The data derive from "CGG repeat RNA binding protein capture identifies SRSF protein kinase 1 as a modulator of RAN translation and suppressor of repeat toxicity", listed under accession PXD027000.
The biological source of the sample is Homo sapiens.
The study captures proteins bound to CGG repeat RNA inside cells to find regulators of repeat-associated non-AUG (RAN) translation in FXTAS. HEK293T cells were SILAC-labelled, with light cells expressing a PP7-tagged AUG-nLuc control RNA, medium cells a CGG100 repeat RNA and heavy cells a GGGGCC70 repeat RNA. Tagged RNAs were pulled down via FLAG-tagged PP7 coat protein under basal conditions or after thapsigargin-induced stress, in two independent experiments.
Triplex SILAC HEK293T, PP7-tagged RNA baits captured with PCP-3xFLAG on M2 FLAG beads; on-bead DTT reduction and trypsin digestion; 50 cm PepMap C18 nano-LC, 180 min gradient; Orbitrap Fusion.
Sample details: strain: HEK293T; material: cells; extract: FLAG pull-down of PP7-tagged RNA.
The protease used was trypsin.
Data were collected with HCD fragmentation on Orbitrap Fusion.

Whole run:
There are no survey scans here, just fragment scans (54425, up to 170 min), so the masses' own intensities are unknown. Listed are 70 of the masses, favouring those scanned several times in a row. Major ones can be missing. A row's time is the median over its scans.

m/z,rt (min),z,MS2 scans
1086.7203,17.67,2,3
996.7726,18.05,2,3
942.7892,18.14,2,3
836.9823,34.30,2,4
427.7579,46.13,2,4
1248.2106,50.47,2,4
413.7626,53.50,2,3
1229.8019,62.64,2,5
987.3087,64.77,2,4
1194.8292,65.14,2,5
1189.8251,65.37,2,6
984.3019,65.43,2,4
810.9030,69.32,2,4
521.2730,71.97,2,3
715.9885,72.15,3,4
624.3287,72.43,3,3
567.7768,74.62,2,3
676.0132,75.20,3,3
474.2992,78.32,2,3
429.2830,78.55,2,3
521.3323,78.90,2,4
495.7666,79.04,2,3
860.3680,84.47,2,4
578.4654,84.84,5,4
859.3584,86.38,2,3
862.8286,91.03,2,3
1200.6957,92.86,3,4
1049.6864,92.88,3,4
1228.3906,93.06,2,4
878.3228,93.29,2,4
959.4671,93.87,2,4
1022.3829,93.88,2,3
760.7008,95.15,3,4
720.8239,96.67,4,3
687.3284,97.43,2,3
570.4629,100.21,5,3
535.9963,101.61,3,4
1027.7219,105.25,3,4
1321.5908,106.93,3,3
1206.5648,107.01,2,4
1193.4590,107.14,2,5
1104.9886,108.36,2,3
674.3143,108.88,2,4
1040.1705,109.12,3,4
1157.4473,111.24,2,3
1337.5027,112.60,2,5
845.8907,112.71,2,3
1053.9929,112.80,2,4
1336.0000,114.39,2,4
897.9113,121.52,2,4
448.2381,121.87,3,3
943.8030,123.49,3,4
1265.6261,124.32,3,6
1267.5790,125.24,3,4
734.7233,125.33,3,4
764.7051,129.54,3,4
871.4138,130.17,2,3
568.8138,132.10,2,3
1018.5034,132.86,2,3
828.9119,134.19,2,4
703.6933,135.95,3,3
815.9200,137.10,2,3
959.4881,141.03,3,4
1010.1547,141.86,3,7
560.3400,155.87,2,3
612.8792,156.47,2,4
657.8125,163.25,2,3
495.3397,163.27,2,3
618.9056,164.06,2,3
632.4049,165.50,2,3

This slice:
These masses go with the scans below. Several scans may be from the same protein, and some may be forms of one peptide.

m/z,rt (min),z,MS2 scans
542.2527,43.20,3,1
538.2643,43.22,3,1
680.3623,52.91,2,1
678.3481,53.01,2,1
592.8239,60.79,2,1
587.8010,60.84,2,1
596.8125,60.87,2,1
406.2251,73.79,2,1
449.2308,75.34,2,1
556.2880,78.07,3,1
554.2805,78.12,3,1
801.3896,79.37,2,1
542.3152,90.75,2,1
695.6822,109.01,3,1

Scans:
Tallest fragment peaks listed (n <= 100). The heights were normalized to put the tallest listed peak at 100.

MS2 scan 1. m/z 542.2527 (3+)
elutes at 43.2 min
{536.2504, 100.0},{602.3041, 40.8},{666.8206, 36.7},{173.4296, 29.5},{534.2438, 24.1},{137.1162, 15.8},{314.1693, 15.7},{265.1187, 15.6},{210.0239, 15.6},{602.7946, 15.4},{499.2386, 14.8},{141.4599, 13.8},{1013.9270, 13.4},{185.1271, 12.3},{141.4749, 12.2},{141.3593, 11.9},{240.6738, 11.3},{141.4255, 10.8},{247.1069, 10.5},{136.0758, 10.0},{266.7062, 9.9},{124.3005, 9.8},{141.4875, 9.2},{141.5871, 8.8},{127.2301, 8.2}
Suggested sequence: EYEK(+8.01)EAER(+10.01)EEER(+10.01)
How sure: fairly confident, 90%
Marked peaks: 185.1271 y1, 314.1693 y2, 534.2438 y8^2, 602.3041 y9^2, 666.8206 y10^2, 499.2386 y11^3, 265.1187 a2, 536.2504 precursor-H2O^3, 136.0758 Y immonium

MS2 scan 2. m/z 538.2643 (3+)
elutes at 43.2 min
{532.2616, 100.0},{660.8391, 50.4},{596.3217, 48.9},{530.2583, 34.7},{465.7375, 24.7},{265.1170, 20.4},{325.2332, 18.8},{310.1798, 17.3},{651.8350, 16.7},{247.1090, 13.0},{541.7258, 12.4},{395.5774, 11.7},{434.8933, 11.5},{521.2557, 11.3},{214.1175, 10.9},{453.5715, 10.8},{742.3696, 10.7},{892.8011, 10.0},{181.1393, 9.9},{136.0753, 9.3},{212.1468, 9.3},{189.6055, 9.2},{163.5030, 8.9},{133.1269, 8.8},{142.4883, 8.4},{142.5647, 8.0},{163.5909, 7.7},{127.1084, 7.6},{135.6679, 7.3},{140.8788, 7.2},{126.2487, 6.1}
Suggested sequence: EYEK(+4.03)EAER(+6.02)EEER(+6.02)
How sure: confident, 99%
Marked peaks: 181.1393 y1, 310.1798 y2, 465.7375 y7^2, 530.2583 y8^2, 596.3217 y9^2, 660.8391 y10^2, 742.3696 y11^2, 521.2557 y8-H2O^2, 651.8350 y10-H2O^2, 265.1170 a2, 532.2616 precursor-H2O^3, 136.0753 Y immonium

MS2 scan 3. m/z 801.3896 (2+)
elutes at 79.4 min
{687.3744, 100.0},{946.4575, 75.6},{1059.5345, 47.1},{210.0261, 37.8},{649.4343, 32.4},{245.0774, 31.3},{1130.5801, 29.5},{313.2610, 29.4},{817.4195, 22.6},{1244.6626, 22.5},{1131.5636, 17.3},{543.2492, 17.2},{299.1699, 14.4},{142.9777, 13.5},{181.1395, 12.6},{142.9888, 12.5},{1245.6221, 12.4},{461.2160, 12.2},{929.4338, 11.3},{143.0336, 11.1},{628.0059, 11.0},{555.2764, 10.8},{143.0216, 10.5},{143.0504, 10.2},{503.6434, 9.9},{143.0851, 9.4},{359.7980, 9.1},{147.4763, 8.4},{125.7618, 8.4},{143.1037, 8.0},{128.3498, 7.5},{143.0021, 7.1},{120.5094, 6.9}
Suggested sequence: EDINAIEMEEDK(+4.03)R(+6.02)
How sure: confident, 99%
Marked peaks: 181.1395 y1, 313.2610 y2, 817.4195 y6, 946.4575 y7, 1059.5345 y8, 1130.5801 y9, 245.0774 b2, 543.2492 b5, 929.4338 y7-NH3, 299.1699 INA internal

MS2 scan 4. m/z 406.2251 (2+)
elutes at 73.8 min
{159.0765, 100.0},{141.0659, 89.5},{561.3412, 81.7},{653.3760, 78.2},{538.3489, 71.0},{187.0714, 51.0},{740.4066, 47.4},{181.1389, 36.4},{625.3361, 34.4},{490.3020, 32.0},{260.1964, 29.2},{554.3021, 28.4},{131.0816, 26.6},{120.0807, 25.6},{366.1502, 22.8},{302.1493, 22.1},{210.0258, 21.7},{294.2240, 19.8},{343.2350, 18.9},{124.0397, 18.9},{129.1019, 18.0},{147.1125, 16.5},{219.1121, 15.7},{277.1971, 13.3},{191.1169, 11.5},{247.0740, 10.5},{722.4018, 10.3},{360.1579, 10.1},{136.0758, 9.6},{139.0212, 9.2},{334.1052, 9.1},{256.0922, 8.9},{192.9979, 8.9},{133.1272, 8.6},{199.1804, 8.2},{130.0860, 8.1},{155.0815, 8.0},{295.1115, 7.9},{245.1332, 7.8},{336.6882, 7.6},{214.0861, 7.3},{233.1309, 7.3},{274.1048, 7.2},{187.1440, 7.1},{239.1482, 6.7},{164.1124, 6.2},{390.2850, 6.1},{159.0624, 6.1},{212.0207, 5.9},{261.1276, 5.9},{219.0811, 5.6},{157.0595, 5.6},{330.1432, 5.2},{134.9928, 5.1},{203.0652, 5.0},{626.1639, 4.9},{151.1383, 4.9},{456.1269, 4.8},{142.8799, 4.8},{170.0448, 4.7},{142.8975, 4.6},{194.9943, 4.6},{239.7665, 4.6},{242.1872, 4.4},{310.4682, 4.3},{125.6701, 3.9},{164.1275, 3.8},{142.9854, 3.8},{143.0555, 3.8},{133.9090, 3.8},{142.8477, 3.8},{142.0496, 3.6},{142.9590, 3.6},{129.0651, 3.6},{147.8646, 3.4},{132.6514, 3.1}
Suggested sequence: ASDMLIR(+6.02)
How sure: confident, 98%
Marked peaks: 181.1389 y1, 294.2240 y2, 538.3489 y4, 653.3760 y5, 740.4066 y6, 159.0765 b2, 274.1048 b3, 164.1124 y1-NH3, 277.1971 y2-NH3, 390.2850 y3-NH3, 722.4018 y6-H2O, 141.0659 b2-H2O, 256.0922 b3-H2O, 131.0816 a2, 203.0652 SD internal, 219.0811 DM-CO internal, 245.1332 ML internal, 247.0740 DM internal, 334.1052 SDM internal, 360.1579 DML internal

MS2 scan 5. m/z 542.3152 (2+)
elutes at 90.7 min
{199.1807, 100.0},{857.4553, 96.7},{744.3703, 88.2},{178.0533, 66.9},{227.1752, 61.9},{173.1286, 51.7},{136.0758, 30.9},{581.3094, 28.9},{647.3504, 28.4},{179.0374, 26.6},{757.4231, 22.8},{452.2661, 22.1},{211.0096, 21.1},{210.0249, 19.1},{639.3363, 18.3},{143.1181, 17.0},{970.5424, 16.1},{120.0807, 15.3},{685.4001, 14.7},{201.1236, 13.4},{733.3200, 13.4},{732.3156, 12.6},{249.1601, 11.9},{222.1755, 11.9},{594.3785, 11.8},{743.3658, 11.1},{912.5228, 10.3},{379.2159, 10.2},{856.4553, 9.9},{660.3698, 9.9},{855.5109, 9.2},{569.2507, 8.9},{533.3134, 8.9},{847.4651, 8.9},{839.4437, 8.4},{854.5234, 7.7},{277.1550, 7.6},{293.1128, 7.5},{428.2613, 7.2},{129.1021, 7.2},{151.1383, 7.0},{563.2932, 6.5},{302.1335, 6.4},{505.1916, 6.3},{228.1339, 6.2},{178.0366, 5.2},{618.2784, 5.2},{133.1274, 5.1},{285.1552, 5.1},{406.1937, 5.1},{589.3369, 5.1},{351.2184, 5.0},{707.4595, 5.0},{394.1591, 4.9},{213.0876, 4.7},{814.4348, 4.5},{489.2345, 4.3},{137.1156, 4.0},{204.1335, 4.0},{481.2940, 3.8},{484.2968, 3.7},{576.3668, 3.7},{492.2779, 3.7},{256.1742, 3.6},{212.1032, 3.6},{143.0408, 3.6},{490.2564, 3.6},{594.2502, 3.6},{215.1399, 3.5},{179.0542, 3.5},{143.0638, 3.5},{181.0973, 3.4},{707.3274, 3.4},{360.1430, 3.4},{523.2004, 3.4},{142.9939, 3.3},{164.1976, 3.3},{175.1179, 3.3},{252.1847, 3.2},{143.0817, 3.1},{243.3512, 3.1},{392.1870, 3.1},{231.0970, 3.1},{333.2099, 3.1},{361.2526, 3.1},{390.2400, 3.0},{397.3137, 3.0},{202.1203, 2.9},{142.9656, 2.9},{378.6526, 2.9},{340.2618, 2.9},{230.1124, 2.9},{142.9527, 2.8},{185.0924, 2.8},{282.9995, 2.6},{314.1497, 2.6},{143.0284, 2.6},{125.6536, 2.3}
Suggested sequence: LLIYETEAK(+4.03)
How sure: confident, 99%
Marked peaks: 151.1383 y1, 222.1755 y2, 351.2184 y3, 452.2661 y4, 581.3094 y5, 744.3703 y6, 857.4553 y7, 970.5424 y8, 227.1752 b2, 340.2618 b3, 133.1274 y1-H2O, 333.2099 y3-H2O, 563.2932 y5-H2O, 839.4437 y7-H2O, 199.1807 a2, 533.3134 precursor-H2O^2, 213.0876 ET-H2O internal, 231.0970 ET internal, 249.1601 IY-CO internal, 277.1550 IY internal, 293.1128 YE internal, 302.1335 TEA internal, 360.1430 ETE internal, 390.2400 LIY internal, 394.1591 YET internal, 136.0758 Y immonium

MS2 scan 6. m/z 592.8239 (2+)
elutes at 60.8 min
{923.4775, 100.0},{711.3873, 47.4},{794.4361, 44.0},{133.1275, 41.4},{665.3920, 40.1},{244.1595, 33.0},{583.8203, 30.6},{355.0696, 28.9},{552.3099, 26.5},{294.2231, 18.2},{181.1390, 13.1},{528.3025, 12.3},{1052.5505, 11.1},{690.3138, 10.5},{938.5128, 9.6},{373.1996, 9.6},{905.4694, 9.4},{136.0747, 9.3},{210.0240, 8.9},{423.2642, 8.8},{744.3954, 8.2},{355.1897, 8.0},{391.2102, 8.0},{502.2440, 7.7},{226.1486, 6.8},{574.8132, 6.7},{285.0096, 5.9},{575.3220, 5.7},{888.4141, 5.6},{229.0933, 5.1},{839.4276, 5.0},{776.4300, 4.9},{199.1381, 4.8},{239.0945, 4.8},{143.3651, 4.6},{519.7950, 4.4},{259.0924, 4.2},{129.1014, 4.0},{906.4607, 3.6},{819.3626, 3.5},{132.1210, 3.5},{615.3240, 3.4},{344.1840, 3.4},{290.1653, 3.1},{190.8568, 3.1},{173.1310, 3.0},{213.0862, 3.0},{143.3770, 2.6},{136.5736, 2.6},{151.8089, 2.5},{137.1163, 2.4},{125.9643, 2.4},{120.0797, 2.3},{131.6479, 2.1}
Suggested sequence: EK(+4.03)EELEEIR(+6.02)
How sure: confident, 99%
Marked peaks: 181.1390 y1, 294.2231 y2, 423.2642 y3, 552.3099 y4, 665.3920 y5, 794.4361 y6, 923.4775 y7, 528.3025 y8^2, 391.2102 b3, 776.4300 y6-H2O, 905.4694 y7-H2O, 244.1595 b2-H2O, 373.1996 b3-H2O, 502.2440 b4-H2O, 615.3240 b5-H2O, 583.8203 precursor-H2O^2, 259.0924 EE internal

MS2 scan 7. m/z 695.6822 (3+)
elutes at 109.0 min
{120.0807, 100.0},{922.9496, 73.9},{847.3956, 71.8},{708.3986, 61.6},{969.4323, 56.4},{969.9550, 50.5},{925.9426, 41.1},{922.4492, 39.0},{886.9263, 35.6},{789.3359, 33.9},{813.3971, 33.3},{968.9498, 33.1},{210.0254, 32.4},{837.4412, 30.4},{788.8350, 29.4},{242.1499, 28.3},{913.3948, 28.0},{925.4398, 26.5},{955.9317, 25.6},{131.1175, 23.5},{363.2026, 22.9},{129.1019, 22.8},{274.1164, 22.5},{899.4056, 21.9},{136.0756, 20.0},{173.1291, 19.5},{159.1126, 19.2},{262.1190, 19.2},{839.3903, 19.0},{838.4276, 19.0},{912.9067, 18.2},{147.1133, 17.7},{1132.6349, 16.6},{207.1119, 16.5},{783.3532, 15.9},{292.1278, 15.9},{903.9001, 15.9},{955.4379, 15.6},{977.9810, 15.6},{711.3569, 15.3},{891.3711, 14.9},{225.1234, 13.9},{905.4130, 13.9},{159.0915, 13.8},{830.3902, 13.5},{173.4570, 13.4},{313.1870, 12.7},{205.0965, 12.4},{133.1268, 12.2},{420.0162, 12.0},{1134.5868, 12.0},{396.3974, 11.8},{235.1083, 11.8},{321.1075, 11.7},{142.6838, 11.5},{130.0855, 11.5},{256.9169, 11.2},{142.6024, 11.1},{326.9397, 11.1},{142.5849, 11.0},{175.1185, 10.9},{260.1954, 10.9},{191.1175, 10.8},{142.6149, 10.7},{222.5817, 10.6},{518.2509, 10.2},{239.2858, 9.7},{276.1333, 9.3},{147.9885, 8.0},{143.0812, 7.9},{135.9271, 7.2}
Suggested sequence: LQAFGFC(+57.02)EYK(+4.03)EPESTLR(+6.02)
How sure: fairly confident, 90%
Marked peaks: 708.3986 y6, 837.4412 y7, 711.3569 y11^2, 813.3971 y13^2, 886.9263 y14^2, 922.4492 y15^2, 242.1499 b2, 313.1870 b3, 225.1234 b2-NH3, 276.1333 AFG internal, 120.0807 F immonium, 136.0756 Y immonium, 922.9496 y15^2 iso1

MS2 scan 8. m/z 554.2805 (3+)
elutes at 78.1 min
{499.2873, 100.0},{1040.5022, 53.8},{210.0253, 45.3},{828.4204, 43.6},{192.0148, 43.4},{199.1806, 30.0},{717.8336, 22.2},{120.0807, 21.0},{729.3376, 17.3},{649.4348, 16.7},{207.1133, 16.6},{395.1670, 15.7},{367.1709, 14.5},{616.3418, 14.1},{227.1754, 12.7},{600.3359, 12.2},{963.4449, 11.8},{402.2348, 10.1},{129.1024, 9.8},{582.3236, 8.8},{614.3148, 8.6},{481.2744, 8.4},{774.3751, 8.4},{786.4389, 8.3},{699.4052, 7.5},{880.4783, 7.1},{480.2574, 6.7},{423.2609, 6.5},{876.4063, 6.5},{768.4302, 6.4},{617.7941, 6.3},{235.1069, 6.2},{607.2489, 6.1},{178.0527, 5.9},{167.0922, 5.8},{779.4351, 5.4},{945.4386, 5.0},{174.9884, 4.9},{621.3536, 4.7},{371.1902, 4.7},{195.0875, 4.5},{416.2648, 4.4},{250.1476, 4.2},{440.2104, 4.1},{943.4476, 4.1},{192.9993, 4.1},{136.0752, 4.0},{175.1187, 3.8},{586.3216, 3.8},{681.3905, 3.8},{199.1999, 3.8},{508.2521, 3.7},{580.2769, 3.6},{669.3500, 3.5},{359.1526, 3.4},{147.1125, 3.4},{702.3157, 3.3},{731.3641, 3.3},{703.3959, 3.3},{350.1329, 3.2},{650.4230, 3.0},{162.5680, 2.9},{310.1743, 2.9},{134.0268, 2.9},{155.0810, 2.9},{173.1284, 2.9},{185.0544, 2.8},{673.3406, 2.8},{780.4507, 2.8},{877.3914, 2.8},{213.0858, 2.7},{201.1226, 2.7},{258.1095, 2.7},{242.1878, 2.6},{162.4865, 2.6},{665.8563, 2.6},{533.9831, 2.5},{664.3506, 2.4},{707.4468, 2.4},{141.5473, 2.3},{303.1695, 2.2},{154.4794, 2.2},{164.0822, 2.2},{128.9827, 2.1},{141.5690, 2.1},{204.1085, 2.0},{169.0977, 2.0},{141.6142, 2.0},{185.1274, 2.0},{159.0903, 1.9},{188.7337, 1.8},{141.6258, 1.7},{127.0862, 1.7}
Suggested sequence: LLAEGHPDPDAELQR
How sure: confident, 99%
Marked peaks: 175.1187 y1, 416.2648 y3, 616.3418 y5, 731.3641 y6, 828.4204 y7, 943.4476 y8, 1040.5022 y9, 617.7941 y11^2, 717.8336 y13^2, 774.3751 y14^2, 227.1754 b2, 580.2769 y10-H2O^2, 199.1806 a2, 258.1095 AEG internal, 371.1902 ELQ internal, 395.1670 AEGH internal
Likely co-fragmented peptide: LKGEATVSFDDPPSAK, 3+, precursor 554.62. Ions: 147.1125 y1, 242.1878 b2, 402.2348 y4, 499.2873 b5, 600.3359 b6, 614.3148 y6, 699.4052 b7, 729.3376 y7, 786.4389 b8, 876.4063 y8, 963.4449 y9

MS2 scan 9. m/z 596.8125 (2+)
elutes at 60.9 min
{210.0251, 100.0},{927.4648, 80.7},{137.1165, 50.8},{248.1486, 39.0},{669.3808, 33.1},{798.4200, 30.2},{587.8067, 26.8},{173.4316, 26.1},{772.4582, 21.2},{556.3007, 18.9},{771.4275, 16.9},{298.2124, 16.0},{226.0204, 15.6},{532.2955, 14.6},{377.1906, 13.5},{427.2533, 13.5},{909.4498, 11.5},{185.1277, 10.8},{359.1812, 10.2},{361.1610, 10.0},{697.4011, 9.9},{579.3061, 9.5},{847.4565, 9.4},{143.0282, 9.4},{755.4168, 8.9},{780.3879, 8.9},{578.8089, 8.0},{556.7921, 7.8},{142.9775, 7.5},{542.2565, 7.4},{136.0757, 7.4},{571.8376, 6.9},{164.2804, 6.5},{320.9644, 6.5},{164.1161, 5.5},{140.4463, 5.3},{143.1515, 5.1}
Suggested sequence: EK(+8.01)EELEEIR(+10.01)
How sure: confident, 99%
Marked peaks: 185.1277 y1, 298.2124 y2, 427.2533 y3, 556.3007 y4, 669.3808 y5, 798.4200 y6, 927.4648 y7, 532.2955 y8^2, 909.4498 y7-H2O, 248.1486 b2-H2O, 377.1906 b3-H2O, 587.8067 precursor-H2O^2

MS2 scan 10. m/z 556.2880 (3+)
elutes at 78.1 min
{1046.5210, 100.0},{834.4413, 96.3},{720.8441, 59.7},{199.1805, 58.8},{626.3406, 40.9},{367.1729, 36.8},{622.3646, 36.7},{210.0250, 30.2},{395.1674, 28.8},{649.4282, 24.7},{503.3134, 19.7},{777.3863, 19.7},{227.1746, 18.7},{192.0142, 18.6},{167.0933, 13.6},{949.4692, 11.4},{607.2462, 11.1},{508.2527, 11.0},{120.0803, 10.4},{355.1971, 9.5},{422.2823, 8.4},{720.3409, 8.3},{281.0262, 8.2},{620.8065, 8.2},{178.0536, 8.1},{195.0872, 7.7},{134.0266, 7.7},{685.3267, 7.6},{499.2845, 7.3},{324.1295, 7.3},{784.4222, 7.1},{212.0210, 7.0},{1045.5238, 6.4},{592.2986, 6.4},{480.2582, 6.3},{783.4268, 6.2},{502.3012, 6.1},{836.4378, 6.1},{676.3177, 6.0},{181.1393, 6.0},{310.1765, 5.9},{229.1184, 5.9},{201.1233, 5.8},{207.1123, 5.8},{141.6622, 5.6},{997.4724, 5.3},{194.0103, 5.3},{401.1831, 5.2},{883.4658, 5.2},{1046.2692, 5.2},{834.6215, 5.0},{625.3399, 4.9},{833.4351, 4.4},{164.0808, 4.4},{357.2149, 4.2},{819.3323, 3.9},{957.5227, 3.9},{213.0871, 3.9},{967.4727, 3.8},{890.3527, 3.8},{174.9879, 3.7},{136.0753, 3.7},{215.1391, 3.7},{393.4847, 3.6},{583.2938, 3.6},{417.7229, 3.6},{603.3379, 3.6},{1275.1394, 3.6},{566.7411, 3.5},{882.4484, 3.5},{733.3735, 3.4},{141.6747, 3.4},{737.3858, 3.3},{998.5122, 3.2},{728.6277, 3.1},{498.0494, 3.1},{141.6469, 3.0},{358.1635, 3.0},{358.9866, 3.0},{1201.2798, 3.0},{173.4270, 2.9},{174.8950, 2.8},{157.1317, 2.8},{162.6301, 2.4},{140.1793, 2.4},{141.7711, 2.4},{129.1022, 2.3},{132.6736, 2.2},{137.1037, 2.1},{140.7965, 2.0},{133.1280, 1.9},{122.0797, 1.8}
Against scan 8, this peptide measures about 6.02 Da heavier. Recurring here: scan 8's b2. Moved by the same mass: scan 8's y1 to 181.1393, y3 to 422.2823, y5 to 622.3646, y6 to 737.3858, y7 to 834.4413.
Suggested sequence: LLAEGHPDPDAELQR(+6.02)
How sure: confident, 99%
Marked peaks: 181.1393 y1, 422.2823 y3, 622.3646 y5, 737.3858 y6, 834.4413 y7, 417.7229 y7^2, 949.4692 y8, 1046.5210 y9, 592.2986 y10^2, 620.8065 y11^2, 685.3267 y12^2, 720.8441 y13^2, 777.3863 y14^2, 227.1746 b2, 583.2938 y10-H2O^2, 676.3177 y12-H2O^2, 199.1805 a2, 167.0933 GH-CO internal, 195.0872 GH internal, 213.0871 PD internal, 324.1295 EGH internal, 395.1674 AEGH internal

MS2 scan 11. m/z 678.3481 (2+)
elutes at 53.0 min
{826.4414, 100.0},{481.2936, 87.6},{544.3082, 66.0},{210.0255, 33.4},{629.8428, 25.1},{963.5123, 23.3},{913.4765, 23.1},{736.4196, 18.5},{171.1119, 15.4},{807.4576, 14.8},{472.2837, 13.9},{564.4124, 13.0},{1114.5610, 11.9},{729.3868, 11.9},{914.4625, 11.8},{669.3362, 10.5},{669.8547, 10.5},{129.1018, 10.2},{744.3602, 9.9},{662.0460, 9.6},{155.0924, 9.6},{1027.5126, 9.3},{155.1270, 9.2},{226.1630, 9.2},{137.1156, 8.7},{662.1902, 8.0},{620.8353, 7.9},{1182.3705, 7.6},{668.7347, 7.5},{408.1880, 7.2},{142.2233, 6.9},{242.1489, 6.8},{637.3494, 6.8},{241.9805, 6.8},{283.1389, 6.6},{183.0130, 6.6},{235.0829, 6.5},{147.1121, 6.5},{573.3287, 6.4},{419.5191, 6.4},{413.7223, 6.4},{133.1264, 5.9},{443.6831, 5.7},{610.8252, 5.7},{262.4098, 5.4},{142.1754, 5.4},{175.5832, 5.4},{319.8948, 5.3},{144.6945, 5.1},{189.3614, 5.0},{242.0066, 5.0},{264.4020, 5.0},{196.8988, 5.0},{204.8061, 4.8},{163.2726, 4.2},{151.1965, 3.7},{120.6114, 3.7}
Suggested sequence: LGASNSPGQPNSVK
How sure: confident, 99%
Marked peaks: 147.1121 y1, 544.3082 y5, 729.3868 y7, 826.4414 y8, 413.7223 y8^2, 913.4765 y9, 1027.5126 y10, 171.1119 b2, 242.1489 b3, 129.1018 y1-H2O, 669.3362 precursor-H2O^2, 283.1389 PGQ internal

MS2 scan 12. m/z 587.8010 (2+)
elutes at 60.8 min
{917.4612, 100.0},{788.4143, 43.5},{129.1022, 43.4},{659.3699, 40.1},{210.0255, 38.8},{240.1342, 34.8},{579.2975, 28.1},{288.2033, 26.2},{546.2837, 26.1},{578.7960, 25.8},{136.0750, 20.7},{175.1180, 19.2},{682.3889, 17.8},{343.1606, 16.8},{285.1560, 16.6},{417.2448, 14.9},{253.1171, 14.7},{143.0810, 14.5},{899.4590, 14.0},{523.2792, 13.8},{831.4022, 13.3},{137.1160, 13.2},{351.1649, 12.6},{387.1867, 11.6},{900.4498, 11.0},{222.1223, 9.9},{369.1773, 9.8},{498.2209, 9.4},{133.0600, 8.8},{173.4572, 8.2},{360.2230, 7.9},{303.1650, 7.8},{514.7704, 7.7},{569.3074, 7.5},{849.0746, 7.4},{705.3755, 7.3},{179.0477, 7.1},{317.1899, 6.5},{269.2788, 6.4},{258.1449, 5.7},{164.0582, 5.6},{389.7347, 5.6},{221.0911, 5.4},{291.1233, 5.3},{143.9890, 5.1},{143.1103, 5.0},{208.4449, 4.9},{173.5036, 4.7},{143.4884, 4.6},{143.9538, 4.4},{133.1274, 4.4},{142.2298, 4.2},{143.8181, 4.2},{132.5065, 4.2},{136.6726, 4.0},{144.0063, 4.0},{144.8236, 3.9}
Suggested sequence: EKEELEEIR
How sure: confident, 99%
Marked peaks: 175.1180 y1, 288.2033 y2, 417.2448 y3, 546.2837 y4, 659.3699 y5, 788.4143 y6, 917.4612 y7, 523.2792 y8^2, 258.1449 b2, 387.1867 b3, 514.7704 y8-NH3^2, 240.1342 b2-H2O, 369.1773 b3-H2O, 498.2209 b4-H2O, 578.7960 precursor-H2O^2, 579.2975 precursor-H2O^2 iso1

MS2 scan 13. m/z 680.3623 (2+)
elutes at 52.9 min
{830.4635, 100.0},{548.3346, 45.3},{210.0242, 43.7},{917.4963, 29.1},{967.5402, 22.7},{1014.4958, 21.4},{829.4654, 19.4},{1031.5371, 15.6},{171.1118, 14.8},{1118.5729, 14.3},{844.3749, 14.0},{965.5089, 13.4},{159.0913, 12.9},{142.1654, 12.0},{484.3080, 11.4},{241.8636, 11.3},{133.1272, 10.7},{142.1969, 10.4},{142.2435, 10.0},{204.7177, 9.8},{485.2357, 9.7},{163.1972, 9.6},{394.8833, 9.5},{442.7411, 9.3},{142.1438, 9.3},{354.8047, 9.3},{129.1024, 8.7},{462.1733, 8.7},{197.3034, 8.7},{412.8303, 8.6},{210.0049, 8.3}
Relative to scan 11, the neutral mass is about 4.03 Da heavier. Shared peaks include that scan's b2. Shifted by that mass: that scan's y5 to 548.3346, y8 to 830.4635, y9 to 917.4963, y10 to 1031.5371.
Suggested sequence: LGASNSPGQPNSVK(+4.03)
How sure: fairly confident, 90%
Marked peaks: 548.3346 y5, 830.4635 y8, 917.4963 y9, 1031.5371 y10, 1118.5729 y11, 171.1118 b2, 133.1272 y1-H2O

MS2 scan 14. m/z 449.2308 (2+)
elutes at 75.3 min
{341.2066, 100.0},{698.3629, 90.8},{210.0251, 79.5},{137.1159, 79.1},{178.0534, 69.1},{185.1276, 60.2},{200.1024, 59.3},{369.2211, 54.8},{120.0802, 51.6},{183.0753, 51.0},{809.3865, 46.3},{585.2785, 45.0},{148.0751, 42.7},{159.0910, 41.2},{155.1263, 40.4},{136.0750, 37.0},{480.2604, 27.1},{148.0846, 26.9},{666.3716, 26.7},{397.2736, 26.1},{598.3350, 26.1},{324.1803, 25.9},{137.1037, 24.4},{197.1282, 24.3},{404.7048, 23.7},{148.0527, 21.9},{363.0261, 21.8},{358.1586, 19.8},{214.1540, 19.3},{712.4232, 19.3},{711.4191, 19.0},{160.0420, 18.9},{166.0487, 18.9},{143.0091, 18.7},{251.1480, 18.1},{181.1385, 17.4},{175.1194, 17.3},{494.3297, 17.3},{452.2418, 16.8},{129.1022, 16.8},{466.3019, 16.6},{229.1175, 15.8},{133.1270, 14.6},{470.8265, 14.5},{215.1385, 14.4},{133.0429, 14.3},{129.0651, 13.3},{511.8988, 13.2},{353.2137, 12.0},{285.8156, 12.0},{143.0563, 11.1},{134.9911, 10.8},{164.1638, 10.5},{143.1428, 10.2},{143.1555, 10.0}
Suggested sequence: AQLDEWK(+8.01)
How sure: confident, 98%
Marked peaks: 155.1263 y1, 341.2066 y2, 585.2785 y4, 698.3629 y5, 200.1024 b2, 137.1159 y1-H2O, 324.1803 y2-NH3, 452.2418 y3-H2O, 809.3865 y6-NH3, 404.7048 y6-H2O^2, 183.0753 b2-NH3, 358.1586 LDE internal, 159.0910 W immonium

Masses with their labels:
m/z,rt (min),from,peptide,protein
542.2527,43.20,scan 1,EYEK(+8.01)EAER(+10.01)EEER(+10.01),RBM25
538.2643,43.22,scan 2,EYEK(+4.03)EAER(+6.02)EEER(+6.02),RBM25
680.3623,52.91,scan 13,LGASNSPGQPNSVK(+4.03),RBM25
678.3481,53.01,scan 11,LGASNSPGQPNSVK,RBM25
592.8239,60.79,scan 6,EK(+4.03)EELEEIR(+6.02),RBM25
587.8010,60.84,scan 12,EKEELEEIR,RBM25
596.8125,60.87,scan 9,EK(+8.01)EELEEIR(+10.01),RBM25
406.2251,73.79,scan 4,ASDMLIR(+6.02),RBM25
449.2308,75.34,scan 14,AQLDEWK(+8.01),RBM25
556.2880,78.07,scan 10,LLAEGHPDPDAELQR(+6.02),RBM25
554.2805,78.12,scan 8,LLAEGHPDPDAELQR,RBM25
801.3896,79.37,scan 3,EDINAIEMEEDK(+4.03)R(+6.02),RBM25
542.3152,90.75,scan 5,LLIYETEAK(+4.03),RBM25
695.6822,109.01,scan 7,LQAFGFC(+57.02)EYK(+4.03)EPESTLR(+6.02),RBM25

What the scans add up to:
- Scans 1, 2, 3, 4, 5, 6, 7, 8, 9, 10, 11, 12, 13 and 14: 9 peptides of RNA-binding protein 25 (RBM25, P49756). These scans cover residues 98-104, 126-142, 167-173, 262-274, 474-485, 539-547, 550-564, 672-685 and 829-837 of its 843 residues.